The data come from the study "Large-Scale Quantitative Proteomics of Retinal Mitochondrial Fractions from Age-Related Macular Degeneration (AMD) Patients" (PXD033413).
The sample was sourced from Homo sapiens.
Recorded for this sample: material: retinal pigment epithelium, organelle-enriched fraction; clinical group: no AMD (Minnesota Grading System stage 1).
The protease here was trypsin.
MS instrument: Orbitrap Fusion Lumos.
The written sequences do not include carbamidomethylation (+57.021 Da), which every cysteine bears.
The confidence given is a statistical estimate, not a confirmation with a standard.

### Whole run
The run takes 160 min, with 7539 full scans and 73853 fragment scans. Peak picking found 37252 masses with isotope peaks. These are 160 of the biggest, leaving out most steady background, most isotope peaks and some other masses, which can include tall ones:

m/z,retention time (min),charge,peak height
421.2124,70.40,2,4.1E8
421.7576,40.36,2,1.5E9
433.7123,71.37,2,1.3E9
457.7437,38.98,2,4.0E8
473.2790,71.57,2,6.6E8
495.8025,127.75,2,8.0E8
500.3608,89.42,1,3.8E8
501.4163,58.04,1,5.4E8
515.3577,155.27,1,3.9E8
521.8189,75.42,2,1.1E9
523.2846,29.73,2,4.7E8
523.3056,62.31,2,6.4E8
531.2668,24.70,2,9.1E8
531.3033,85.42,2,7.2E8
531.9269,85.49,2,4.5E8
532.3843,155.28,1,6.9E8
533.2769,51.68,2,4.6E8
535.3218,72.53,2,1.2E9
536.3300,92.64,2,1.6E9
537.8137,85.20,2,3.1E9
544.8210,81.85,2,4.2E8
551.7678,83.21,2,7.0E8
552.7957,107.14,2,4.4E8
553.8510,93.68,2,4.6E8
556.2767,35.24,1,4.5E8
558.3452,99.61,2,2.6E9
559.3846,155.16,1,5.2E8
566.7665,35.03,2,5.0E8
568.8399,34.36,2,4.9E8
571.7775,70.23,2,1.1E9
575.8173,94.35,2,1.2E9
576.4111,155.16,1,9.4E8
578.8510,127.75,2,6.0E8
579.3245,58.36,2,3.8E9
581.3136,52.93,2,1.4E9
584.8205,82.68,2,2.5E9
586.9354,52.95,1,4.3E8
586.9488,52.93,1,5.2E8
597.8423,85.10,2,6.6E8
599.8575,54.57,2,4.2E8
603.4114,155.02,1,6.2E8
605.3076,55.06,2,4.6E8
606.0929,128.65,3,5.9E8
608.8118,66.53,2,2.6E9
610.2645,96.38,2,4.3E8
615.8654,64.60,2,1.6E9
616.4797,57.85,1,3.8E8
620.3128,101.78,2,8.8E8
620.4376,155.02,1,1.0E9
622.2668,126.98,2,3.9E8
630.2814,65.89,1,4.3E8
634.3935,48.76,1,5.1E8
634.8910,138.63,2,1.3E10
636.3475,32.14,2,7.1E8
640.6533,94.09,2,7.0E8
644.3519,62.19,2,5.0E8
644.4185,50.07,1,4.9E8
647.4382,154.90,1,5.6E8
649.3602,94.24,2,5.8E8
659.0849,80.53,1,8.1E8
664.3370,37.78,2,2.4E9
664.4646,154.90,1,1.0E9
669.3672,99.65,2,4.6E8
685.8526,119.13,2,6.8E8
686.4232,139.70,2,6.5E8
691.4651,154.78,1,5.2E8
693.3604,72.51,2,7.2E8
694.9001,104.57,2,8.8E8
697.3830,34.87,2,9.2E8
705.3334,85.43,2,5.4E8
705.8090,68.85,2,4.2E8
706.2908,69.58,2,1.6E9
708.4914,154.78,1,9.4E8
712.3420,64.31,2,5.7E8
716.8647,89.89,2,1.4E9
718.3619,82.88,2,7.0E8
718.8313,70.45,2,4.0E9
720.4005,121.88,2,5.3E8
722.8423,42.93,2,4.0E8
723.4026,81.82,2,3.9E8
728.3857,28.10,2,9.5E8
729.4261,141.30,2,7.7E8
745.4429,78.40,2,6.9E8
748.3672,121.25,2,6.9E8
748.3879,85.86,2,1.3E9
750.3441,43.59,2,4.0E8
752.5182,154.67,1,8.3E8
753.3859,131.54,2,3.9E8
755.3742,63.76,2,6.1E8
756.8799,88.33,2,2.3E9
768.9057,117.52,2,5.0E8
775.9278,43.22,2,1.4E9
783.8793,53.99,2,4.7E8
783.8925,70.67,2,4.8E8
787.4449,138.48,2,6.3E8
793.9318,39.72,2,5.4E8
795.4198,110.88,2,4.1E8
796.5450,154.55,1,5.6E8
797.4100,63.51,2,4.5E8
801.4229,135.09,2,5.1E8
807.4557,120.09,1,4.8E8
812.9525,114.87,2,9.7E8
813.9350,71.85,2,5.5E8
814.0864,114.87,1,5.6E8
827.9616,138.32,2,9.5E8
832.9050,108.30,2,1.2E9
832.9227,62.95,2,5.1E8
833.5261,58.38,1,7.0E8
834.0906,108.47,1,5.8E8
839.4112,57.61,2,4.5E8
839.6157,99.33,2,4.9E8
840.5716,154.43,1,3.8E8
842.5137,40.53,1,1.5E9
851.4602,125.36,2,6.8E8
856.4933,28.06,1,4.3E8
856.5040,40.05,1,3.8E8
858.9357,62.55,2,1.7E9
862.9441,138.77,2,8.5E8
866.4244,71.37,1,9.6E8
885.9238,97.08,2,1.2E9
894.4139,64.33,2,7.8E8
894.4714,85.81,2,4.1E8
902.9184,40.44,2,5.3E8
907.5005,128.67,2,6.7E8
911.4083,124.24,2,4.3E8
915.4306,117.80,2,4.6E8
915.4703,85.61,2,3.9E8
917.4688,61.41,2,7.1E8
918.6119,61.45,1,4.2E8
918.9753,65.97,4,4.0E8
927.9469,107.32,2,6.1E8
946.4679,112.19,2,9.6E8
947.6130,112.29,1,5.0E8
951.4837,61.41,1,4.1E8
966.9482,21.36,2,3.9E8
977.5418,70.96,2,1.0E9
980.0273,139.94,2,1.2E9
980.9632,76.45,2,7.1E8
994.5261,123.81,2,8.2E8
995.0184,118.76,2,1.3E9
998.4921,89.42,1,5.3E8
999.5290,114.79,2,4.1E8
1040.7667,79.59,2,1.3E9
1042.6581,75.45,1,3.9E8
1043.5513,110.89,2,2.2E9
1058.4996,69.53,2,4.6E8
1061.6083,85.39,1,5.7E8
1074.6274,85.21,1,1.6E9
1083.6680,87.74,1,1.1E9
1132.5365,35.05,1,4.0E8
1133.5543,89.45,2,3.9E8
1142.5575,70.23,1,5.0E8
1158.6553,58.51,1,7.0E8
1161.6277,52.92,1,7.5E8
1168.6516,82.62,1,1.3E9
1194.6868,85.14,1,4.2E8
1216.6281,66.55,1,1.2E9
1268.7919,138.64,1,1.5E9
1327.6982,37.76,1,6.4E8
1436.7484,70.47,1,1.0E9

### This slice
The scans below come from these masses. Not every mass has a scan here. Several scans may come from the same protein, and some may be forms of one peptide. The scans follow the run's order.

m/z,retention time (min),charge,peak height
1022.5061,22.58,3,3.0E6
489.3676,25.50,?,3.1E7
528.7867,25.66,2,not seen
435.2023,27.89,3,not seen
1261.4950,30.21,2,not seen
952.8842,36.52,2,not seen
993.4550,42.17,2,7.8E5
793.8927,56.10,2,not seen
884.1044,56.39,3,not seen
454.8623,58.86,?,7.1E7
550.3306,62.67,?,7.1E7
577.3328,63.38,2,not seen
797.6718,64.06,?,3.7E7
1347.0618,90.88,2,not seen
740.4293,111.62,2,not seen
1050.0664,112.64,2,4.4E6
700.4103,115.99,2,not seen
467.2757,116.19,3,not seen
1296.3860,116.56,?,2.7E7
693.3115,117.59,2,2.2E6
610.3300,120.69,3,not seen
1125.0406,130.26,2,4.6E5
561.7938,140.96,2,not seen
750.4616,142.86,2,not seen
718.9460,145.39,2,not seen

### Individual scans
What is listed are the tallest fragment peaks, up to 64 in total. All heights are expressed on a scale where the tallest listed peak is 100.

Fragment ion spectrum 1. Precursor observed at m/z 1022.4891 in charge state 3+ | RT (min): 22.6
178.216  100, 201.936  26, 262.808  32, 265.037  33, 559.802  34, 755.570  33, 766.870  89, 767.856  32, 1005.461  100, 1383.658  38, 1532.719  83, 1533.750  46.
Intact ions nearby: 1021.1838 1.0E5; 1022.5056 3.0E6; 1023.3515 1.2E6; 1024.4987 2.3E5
Ion assignments: 1533.750 [y12], 559.802 [b10++], 1532.719 [b14], 766.870 [b14++], 1383.658 [y23-NH3++]
Match: KPGKGSYWTLDPDSYNMFENGSFLRR
Confidence: 60%
Runners-up: anything else (40%)
Protein: Forkhead box protein C1 (FOXC1, Q12948) (or a close relative), if the peptide is right

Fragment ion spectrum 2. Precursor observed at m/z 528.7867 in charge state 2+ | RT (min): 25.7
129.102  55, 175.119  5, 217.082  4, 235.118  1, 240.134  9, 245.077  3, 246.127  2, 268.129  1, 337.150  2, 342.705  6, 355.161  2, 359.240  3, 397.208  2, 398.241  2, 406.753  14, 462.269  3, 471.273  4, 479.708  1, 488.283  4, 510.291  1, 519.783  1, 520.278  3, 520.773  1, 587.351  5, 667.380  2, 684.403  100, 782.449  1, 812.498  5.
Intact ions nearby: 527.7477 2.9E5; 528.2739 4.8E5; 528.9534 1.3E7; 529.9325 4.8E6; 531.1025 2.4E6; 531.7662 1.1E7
Ion assignments: 175.119 [y1], 359.240 [y3], 488.283 [y4], 587.351 [y5], 684.403 [y6], 342.705 [y6++], 812.498 [y7], 406.753 [y7++], 471.273 [y8++], 245.077 [b2], 667.380 [y6-NH3], 398.241 [y7-NH3++], 462.269 [y8-H2O++], 355.161 [b3-H2O], 217.082 [a2], 519.783 [precursor-H2O++], 520.278 [precursor-NH3++], 397.208 [internal PVEA], 510.291 [internal PVEAI]
Match: DEKPVEAIR
Confidence: 99%
Protein: DnaJ homolog subfamily C member 3 (DNAJC3, Q13217)

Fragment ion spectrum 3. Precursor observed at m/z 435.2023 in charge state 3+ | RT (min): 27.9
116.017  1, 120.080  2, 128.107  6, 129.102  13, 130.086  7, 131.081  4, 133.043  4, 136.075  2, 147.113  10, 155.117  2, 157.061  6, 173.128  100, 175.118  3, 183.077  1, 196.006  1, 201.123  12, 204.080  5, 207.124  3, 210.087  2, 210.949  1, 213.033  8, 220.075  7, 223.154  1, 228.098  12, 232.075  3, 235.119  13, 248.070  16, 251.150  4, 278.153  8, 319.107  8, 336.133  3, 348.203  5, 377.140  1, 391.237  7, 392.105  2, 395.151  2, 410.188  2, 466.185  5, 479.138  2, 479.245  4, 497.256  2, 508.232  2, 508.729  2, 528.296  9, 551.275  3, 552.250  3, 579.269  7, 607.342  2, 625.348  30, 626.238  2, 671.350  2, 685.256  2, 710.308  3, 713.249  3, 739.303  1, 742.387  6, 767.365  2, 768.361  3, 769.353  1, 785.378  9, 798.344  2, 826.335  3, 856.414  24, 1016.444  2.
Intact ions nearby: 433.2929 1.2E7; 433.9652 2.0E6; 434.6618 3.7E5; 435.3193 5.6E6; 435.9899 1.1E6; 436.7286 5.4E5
Ion assignments: 147.113 [y1], 278.153 [y2], 391.237 [y3], 528.296 [y4], 625.348 [y5], 785.378 [y6], 856.414 [y7], 1016.444 [y8], 508.729 [y8++], 201.123 [b2], 129.102 [y1-H2O], 130.086 [y1-NH3], 173.128 [a2], 204.080 [internal CA-CO], 207.124 [internal PH-CO], 220.075 [internal SC-CO], 223.154 [internal HL-CO], 232.075 [internal CA], 235.119 [internal PH], 248.070 [internal SC], 251.150 [internal HL], 319.107 [internal SCA], 348.203 [internal PHL], 392.105 [internal CAC], 395.151 [internal CPH], 466.185 [internal ACPH], 479.138 [internal SCAC], 479.245 [internal PHLM], 508.232 [internal CPHL], 133.043 [C(cam) immonium]
Match: TVSCACPHLMK
Confidence: 99%
Protein: Prolow-density lipoprotein receptor-related protein 1 (LRP1, Q07954)

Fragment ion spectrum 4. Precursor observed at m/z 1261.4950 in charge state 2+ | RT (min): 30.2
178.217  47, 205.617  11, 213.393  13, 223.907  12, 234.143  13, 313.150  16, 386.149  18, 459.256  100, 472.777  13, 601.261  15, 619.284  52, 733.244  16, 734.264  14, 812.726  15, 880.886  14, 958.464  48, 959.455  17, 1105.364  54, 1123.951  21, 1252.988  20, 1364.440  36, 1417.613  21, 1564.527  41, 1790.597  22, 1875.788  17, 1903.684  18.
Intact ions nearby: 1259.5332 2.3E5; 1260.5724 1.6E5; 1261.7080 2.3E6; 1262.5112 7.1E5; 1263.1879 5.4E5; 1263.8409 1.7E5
Ion assignments: 234.143 [y2], 459.256 [y4], 619.284 [y5], 958.464 [y8], 1417.613 [y13], 1123.951 [y20++], 733.244 [b6], 1105.364 [b9], 1364.440 [b12], 1564.527 [b14], 1790.597 [b16], 1903.684 [b17], 601.261 [y5-H2O], 1252.988 [precursor-NH3++], 313.150 [internal PQS], 386.149 [internal CPQ]
Match: CDGERDCPDGSDEAPEICPQSK
Confidence: 90%
Protein: Prolow-density lipoprotein receptor-related protein 1 (LRP1, Q07954)

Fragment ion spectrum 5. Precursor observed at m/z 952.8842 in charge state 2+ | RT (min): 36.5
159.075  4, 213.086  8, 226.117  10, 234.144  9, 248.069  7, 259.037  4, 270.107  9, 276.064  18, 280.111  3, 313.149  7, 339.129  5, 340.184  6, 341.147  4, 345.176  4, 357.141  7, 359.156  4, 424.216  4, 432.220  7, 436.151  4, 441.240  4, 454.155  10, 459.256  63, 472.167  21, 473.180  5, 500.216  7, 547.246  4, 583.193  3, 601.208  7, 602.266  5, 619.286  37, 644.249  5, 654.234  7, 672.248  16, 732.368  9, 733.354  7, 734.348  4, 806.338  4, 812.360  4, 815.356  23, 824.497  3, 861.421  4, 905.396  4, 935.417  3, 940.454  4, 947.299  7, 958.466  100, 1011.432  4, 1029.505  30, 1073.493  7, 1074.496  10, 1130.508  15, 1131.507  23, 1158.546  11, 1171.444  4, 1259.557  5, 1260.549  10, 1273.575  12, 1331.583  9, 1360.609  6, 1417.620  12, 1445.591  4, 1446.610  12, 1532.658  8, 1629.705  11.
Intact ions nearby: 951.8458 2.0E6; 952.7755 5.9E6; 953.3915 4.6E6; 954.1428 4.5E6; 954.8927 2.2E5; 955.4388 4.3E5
Against scan 4, the neutral mass is about 617.22 Da lighter. Recurring here: scan 4's y2, y4, y5, y8 and y13. Moved by the same mass, divided by the ion's charge: scan 4's b14 to 947.299 (b9 here), y20++ to 815.356 (y15++ here).
Ion assignments: 234.144 [y2], 459.256 [y4], 619.286 [y5], 732.368 [y6], 861.421 [y7], 958.466 [y8], 1029.505 [y9], 1158.546 [y10], 1273.575 [y11], 1360.609 [y12], 1417.620 [y13], 1532.658 [y14], 1629.705 [y15], 815.356 [y15++], 276.064 [b2], 947.299 [b9], 345.176 [y3-NH3], 441.240 [y4-H2O], 602.266 [y5-NH3], 940.454 [y8-H2O], 806.338 [y15-H2O++], 248.069 [a2], 213.086 [internal PD], 226.117 [internal PQ], 270.107 [internal PDG], 313.149 [internal PQS], 340.184 [internal PEI], 357.141 [internal PDGS], 472.167 [internal PDGSD], 473.180 [internal CPQS], 500.216 [internal PEIC], 601.208 [internal PDGSDE]
Match: DCPDGSDEAPEICPQSK
Confidence: 99%
Protein: Prolow-density lipoprotein receptor-related protein 1 (LRP1, Q07954)
Looks chimeric with: VGDSVDAEGPAGDSVDAEGR/2 at m/z 951.92, with 359.156 [b4], 432.220 [y4], 547.246 [y5], 905.396 [y9], 1130.508 [y12]

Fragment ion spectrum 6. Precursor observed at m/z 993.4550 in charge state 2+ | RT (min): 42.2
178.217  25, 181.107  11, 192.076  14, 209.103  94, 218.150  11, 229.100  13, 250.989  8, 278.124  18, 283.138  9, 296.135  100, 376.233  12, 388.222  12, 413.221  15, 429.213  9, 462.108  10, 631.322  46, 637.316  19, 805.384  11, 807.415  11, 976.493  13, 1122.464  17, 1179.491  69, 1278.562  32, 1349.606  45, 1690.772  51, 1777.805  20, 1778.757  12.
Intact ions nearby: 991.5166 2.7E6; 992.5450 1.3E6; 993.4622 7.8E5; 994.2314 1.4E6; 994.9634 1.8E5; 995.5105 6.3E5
Ion assignments: 218.150 [y2], 631.322 [y6], 805.384 [y8], 1122.464 [y11], 1179.491 [y12], 1278.562 [y13], 1349.606 [y14], 1690.772 [y17], 1777.805 [y18], 209.103 [b2], 296.135 [b3], 637.316 [b6], 807.415 [b8], 278.124 [b3-H2O], 181.107 [a2], 229.100 [internal PM], 283.138 [internal PNA], 413.221 [internal PMIA], 429.213 [internal SPMI]
Match: AHSPMIAVGSDDSSPNAMAK
Confidence: 90%
Protein: Nucleoporin SEH1 (SEH1L, Q96EE3)

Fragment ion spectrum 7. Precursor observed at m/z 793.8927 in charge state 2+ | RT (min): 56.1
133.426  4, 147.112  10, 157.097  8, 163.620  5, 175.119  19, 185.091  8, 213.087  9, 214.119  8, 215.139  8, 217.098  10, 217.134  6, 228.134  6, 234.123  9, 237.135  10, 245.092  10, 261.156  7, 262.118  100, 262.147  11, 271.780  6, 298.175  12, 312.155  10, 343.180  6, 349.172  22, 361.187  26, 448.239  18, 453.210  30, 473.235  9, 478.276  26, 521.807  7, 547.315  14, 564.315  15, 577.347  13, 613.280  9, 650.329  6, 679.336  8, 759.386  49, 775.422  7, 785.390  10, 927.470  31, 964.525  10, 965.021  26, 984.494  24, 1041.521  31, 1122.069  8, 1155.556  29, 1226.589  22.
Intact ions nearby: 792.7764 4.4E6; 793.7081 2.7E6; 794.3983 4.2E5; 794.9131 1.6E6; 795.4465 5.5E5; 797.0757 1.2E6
Ion assignments: 147.112 [y1], 349.172 [y3], 448.239 [y4], 547.315 [y5], 759.386 [y7], 927.470 [y9], 984.494 [y10], 1041.521 [y11], 1155.556 [y12], 1226.589 [y13], 262.118 [b2], 361.187 [b3], 245.092 [b2-NH3], 343.180 [b3-H2O], 234.123 [a2], 785.390 [precursor-NH3++], 185.091 [internal PD-CO], 213.087 [internal PD], 214.119 [internal NV], 312.155 [internal PDV], 613.280 [internal PDVVSD]
Match: FNVANGGPAPDVVSDK
Confidence: 99%
Protein: Phosphoglucomutase-like protein 5 (PGM5, Q15124)

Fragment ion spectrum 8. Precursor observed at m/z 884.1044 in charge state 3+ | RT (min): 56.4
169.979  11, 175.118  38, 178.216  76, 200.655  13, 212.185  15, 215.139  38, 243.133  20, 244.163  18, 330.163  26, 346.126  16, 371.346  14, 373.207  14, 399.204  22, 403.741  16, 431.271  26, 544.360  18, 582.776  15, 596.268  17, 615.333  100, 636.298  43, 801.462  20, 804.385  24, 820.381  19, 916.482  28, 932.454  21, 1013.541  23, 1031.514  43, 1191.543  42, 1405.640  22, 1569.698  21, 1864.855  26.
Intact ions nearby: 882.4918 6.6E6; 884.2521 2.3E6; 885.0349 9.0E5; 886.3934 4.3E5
Ion assignments: 175.118 [y1], 431.271 [y3], 544.360 [y4], 801.462 [y6], 916.482 [y7], 1031.514 [y8], 1191.543 [y9], 596.268 [y9++], 1405.640 [y11], 932.454 [y15++], 243.133 [b2], 330.163 [b3], 215.139 [a2], 346.126 [internal ESE]
Match: IESELSKPVVYDVCDDQEIQKR
Confidence: 99%
Protein: Nesprin-2 (SYNE2, Q8WXH0)

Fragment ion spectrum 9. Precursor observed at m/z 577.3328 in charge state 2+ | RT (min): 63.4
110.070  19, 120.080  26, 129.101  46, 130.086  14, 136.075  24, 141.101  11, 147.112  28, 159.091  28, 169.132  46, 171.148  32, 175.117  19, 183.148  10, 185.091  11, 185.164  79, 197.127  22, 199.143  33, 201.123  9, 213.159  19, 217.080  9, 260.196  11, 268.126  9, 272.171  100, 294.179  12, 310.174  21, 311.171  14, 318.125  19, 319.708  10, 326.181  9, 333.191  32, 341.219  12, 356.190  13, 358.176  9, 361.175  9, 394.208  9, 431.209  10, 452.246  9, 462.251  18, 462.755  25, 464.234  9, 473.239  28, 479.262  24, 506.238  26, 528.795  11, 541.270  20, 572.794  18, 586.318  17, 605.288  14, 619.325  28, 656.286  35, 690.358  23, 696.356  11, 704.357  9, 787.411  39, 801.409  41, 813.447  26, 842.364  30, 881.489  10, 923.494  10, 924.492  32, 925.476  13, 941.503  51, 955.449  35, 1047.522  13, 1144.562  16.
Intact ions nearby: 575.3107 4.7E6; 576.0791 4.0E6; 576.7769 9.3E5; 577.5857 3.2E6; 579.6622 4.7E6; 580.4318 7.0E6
Ion assignments: 147.112 [y1], 310.174 [y2], 473.239 [y3], 586.318 [y4], 813.447 [y6], 941.503 [y7], 213.159 [b2], 341.219 [b3], 129.101 [y1-H2O], 130.086 [y1-NH3], 185.164 [a2], 356.190 [internal IQN], 136.075 [Y immonium]
Match: VIQNIIYYK
Confidence: 99%
Protein: Phosphorylase b kinase regulatory subunit beta (PHKB, Q93100)

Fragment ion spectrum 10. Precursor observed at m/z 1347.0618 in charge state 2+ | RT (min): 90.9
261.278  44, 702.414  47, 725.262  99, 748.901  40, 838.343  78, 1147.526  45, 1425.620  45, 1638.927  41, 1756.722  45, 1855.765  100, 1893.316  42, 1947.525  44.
Ion assignments: 1147.526 [y9], 1425.620 [y11], 1756.722 [y14], 1855.765 [y15], 725.262 [b6], 838.343 [b7]
Match: GNDDHWIVDTDYDTYAVQYSCR
Confidence: 60%
Runners-up: anything else (40%)
Protein: Retinol-binding protein 4 (RBP4, P02753), if the peptide is right

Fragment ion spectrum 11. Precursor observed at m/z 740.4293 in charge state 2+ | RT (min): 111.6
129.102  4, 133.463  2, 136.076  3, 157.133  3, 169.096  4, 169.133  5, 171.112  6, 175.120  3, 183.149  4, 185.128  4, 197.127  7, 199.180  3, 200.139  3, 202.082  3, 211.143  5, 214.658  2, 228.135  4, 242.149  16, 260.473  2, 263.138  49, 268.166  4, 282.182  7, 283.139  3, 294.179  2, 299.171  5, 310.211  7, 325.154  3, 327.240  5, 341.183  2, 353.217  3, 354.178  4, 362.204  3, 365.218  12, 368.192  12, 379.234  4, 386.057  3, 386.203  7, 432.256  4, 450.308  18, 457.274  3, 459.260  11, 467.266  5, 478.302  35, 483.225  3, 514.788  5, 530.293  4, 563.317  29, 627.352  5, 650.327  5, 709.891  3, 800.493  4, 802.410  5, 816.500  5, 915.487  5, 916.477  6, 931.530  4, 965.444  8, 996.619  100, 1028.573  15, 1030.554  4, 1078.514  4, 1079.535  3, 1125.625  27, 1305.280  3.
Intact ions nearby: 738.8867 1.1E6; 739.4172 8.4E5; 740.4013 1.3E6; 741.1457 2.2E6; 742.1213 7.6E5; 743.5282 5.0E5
Ion assignments: 175.120 [y1], 432.256 [y4], 816.500 [y8], 931.530 [y9], 1028.573 [y10], 514.788 [y10++], 1125.625 [y11], 563.317 [y11++], 171.112 [b2], 242.149 [b3], 282.182 [internal ALP], 379.234 [internal ALPP]
Match: LGALPPDIGTLGSLR
Confidence: 99%
Protein: Leucine-rich repeat and calponin homology domain-containing protein 4 (LRCH4, O75427)
Looks chimeric with: ALNSVPVIIAAVGTR/2 at m/z 740.94, with 185.128 [b2], 299.171 [b3], 386.203 [b4], 800.493 [y8], 996.619 [y10]

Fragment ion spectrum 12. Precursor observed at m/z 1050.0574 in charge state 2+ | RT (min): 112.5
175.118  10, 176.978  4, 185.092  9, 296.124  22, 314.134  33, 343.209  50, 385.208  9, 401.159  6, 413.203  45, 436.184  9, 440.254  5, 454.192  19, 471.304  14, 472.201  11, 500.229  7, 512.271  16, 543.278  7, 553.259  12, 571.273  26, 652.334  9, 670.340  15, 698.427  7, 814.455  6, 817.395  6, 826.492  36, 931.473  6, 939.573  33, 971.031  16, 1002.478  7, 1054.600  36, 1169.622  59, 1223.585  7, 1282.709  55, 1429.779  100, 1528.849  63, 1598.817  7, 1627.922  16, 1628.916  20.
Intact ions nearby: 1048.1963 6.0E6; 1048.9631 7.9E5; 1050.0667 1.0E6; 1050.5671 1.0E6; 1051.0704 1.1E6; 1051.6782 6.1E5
Ion assignments: 175.118 [y1], 343.209 [y3], 471.304 [y4], 698.427 [y6], 826.492 [y8], 939.573 [y9], 1054.600 [y10], 1169.622 [y11], 1282.709 [y12], 1429.779 [y13], 1528.849 [y14], 1627.922 [y15], 814.455 [y15++], 971.031 [y18++], 472.201 [b5], 571.273 [b6], 670.340 [b7], 817.395 [b8], 454.192 [b5-H2O], 553.259 [b6-H2O], 652.334 [b7-H2O], 543.278 [a6], 185.092 [internal SP], 296.124 [internal PSE-H2O], 314.134 [internal PSE], 413.203 [internal PSEV], 512.271 [internal PSEVV], 1628.916 [y15 iso1]
Match: ASPSEVVFLDDIGANLKPAR
Confidence: 99%
Protein: Bifunctional epoxide hydrolase 2 (EPHX2, P34913)

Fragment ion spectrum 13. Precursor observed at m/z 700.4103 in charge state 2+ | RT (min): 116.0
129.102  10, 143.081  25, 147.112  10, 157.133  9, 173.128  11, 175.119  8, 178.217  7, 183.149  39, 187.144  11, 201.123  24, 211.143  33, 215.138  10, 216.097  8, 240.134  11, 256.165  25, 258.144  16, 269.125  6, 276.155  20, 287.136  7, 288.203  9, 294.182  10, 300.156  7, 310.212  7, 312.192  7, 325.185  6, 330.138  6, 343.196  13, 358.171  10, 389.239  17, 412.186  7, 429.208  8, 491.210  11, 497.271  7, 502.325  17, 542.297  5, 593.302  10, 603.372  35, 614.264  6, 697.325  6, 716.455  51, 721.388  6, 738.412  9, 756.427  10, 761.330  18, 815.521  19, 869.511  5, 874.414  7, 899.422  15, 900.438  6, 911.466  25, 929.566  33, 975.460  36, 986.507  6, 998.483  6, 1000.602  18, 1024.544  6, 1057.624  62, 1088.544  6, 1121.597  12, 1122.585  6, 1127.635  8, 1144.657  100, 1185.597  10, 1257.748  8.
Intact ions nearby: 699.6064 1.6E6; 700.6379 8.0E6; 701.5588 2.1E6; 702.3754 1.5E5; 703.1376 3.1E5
Ion assignments: 147.112 [y1], 276.155 [y2], 389.239 [y3], 502.325 [y4], 603.372 [y5], 716.455 [y6], 815.521 [y7], 929.566 [y8], 1000.602 [y9], 1057.624 [y10], 1144.657 [y11], 1257.748 [y12], 143.081 [b2], 256.165 [b3], 343.196 [b4], 129.102 [y1-H2O], 258.144 [y2-H2O], 1127.635 [y11-NH3], 325.185 [b4-H2O], 173.128 [internal LS-CO], 201.123 [internal LS], 216.097 [internal SGA]
Match: AALSGANVLTLIEK
Confidence: 99%
Protein: Prolow-density lipoprotein receptor-related protein 1 (LRP1, Q07954)
Looks chimeric with: LTPITIFM[Oxidation]EYR/2 at m/z 700.37, with 175.119 [y1], 215.138 [b2], 312.192 [b3], 614.264 [y4], 761.330 [y5], 874.414 [y6], 975.460 [y7], 1088.544 [y8], 1185.597 [y9]

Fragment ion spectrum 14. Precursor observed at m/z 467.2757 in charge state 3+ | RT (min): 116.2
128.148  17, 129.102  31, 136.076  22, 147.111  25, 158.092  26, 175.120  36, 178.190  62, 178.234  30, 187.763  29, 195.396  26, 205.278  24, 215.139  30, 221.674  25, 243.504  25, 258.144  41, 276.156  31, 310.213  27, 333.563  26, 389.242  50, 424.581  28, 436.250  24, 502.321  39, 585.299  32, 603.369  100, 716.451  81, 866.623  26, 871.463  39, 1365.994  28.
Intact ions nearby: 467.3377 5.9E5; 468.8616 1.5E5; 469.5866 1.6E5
Same neutral mass as scan 13, in a different charge state and at about the same time. Recurring here: scan 13's y1, y2, y3, y4, y5 and y6.
Ion assignments: 147.111 [y1], 276.156 [y2], 389.242 [y3], 502.321 [y4], 603.369 [y5], 716.451 [y6], 585.299 [b7], 129.102 [y1-H2O], 258.144 [y2-H2O], 215.139 [internal LT]
Match: AALSGANVLTLIEK
Confidence: 99%
Protein: Prolow-density lipoprotein receptor-related protein 1 (LRP1, Q07954)

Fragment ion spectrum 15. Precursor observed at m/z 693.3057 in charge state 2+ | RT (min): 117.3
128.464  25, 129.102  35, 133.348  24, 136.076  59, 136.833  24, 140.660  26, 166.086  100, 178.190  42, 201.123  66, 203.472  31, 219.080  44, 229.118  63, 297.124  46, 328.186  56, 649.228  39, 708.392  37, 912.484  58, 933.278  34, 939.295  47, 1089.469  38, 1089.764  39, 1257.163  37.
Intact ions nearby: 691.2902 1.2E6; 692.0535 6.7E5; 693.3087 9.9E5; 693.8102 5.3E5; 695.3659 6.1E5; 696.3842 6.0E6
Ion assignments: 166.086 [y1], 297.124 [y2], 229.118 [b2], 328.186 [b3], 1089.469 [b10], 201.123 [a2]
Match: EVVLSSNNMDMF
Confidence: 80%
Runners-up: anything else (20%)
Protein: Prolow-density lipoprotein receptor-related protein 1 (LRP1, Q07954), if the peptide is right

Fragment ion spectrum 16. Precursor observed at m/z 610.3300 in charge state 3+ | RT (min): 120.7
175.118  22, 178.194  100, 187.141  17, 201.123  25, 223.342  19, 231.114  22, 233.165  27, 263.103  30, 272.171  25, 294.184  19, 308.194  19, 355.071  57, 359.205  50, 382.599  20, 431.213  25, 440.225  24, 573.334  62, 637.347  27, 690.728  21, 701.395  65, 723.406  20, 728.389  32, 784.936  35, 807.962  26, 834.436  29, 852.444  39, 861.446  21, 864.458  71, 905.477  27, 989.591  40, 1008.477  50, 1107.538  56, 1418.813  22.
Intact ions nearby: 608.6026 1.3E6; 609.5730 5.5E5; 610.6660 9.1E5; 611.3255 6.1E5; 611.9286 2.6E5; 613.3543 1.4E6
Ion assignments: 175.118 [y1], 272.171 [y2], 359.205 [y3], 573.334 [y5], 701.395 [y6], 864.458 [y7], 723.406 [b7], 852.444 [b8], 834.436 [b8-H2O], 308.194 [internal PPL]
Match: QSPPLSLEIYQTLSPR
Confidence: 99%
Protein: Stromal interaction molecule 2 (STIM2, Q9P246)

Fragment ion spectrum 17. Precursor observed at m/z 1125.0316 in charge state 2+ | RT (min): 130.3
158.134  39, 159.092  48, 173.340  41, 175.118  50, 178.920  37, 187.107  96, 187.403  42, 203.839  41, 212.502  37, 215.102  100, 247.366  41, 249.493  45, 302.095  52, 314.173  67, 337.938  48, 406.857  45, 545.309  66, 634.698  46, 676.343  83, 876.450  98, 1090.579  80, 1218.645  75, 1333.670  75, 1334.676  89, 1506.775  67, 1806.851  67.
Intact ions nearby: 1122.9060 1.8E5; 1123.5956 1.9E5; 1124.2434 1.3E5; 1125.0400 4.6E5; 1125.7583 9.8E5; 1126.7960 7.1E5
Ion assignments: 175.118 [y1], 545.309 [y4], 676.343 [y5], 876.450 [y7], 1090.579 [y9], 1218.645 [y10], 1333.670 [y11], 1806.851 [y16], 215.102 [b2], 314.173 [b3], 187.107 [a2], 302.095 [internal EN[Deamidated]G], 1334.676 [y11 iso1]
Match: DVVEN[Deamidated]GETADQTLSLMEQLR
Confidence: 99%
Protein: Glutamine--tRNA ligase (QARS1, P47897)

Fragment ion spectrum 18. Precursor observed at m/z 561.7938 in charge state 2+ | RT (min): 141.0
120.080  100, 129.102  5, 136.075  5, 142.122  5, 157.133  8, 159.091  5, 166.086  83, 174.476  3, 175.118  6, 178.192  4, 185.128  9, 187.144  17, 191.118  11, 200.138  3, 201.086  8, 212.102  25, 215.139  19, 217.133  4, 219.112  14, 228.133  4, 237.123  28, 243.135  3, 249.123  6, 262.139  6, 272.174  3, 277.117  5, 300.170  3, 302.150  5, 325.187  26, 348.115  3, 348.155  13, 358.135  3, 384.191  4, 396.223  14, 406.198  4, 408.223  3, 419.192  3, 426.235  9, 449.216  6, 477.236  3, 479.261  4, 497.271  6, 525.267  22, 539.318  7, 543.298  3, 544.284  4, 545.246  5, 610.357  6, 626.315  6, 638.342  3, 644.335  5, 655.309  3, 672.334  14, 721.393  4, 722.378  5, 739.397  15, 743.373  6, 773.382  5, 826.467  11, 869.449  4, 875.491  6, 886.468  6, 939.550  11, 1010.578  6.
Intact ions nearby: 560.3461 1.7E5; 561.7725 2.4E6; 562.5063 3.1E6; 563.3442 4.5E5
Ion assignments: 166.086 [y1], 237.123 [y2], 384.191 [y3], 215.139 [b2], 426.235 [b4], 539.318 [b5], 610.357 [b6], 739.397 [b7], 886.468 [b8], 219.112 [y2-H2O], 408.223 [b4-H2O], 721.393 [b7-H2O], 187.144 [a2], 157.133 [internal LA-CO], 185.128 [internal LA], 200.138 [internal NL-CO], 201.086 [internal AE], 212.102 [internal PN], 228.133 [internal NL], 249.123 [internal EF-CO], 277.117 [internal EF], 325.187 [internal PNL], 348.155 [internal AEF], 396.223 [internal PNLA], 419.192 [internal AEFA], 525.267 [internal PNLAE], 672.334 [internal PNLAEF], 120.080 [F immonium]
Match: ITPNLAEFAF
Confidence: 99%
Protein: Alpha-1-antitrypsin (SERPINA1, P01009)

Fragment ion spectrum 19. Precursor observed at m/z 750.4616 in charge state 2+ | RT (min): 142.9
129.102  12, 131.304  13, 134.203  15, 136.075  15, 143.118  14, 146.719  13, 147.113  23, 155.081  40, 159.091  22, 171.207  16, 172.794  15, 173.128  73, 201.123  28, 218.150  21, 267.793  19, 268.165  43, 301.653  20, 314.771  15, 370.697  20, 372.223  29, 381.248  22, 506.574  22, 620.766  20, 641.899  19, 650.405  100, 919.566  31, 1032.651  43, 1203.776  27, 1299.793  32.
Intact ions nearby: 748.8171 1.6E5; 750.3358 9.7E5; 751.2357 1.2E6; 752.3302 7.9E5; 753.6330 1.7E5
Ion assignments: 147.113 [y1], 218.150 [y2], 919.566 [y8], 1032.651 [y9], 1299.793 [y12], 650.405 [y12++], 201.123 [b2], 129.102 [y1-H2O], 641.899 [y12-NH3++], 173.128 [a2], 155.081 [internal PG], 268.165 [internal PGL], 381.248 [internal PGLL]
Match: TVPGLLQTVFLIAK
Confidence: 90%
Protein: Tetratricopeptide repeat protein 21B (TTC21B, Q7Z4L5)

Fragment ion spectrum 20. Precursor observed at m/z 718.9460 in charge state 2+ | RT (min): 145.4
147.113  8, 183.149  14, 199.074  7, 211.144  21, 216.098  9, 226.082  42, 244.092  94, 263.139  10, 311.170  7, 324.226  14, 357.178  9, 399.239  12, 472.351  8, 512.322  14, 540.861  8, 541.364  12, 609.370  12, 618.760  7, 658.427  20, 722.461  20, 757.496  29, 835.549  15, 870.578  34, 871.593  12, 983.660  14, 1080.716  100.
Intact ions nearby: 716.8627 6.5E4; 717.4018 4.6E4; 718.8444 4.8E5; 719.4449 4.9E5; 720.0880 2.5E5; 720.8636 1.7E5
Ion assignments: 147.113 [y1], 472.351 [y4], 658.427 [y5], 757.496 [y6], 870.578 [y7], 983.660 [y8], 1080.716 [y9], 540.861 [y9++], 244.092 [b2], 357.178 [b3], 226.082 [b2-H2O], 216.098 [a2], 183.149 [internal LP-CO], 211.144 [internal LP], 324.226 [internal LPL], 399.239 [internal IVW], 512.322 [internal LIVW], 722.461 [internal PLIVWL]
Match: ENLPLIVWLLVK
Confidence: 99%
Protein: Dolichol-phosphate mannosyltransferase subunit 1 (DPM1, O60762)

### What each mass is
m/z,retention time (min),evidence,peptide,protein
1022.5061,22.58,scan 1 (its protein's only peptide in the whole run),KPGKGSYWTLDPDSYNMFENGSFLRR (uncertain),"FOXC1 (or a close relative), if the peptide is right (rests on one peptide)"
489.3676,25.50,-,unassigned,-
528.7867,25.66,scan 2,DEKPVEAIR,DNAJC3
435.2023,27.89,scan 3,TVSCACPHLMK,LRP1
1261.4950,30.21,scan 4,CDGERDCPDGSDEAPEICPQSK,LRP1
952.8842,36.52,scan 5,DCPDGSDEAPEICPQSK,LRP1
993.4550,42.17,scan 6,AHSPMIAVGSDDSSPNAMAK,SEH1L
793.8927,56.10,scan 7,FNVANGGPAPDVVSDK,PGM5
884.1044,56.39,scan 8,IESELSKPVVYDVCDDQEIQKR,SYNE2
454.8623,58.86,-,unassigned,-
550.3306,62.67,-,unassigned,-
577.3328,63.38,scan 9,VIQNIIYYK,PHKB
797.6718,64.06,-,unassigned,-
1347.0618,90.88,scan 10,GNDDHWIVDTDYDTYAVQYSCR (uncertain),"RBP4, if the peptide is right"
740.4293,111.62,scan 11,LGALPPDIGTLGSLR,LRCH4
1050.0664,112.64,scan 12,ASPSEVVFLDDIGANLKPAR,EPHX2
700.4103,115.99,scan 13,AALSGANVLTLIEK,LRP1
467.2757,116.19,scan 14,AALSGANVLTLIEK,LRP1
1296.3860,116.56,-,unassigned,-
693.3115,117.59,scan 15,EVVLSSNNMDMF (uncertain),"LRP1, if the peptide is right"
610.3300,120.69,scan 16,QSPPLSLEIYQTLSPR,STIM2
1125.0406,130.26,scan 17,DVVEN[Deamidated]GETADQTLSLMEQLR,QARS1
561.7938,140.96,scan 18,ITPNLAEFAF,SERPINA1
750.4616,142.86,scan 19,TVPGLLQTVFLIAK,TTC21B
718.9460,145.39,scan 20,ENLPLIVWLLVK,DPM1

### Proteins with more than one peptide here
- Scans 3, 4, 5, 13 and 14: 4 peptides of Prolow-density lipoprotein receptor-related protein 1 (LRP1, Q07954). These scans cover residues 47-68, 1560-1570 and 2361-2374 of its 4544 residues. Scan 15 may belong here too.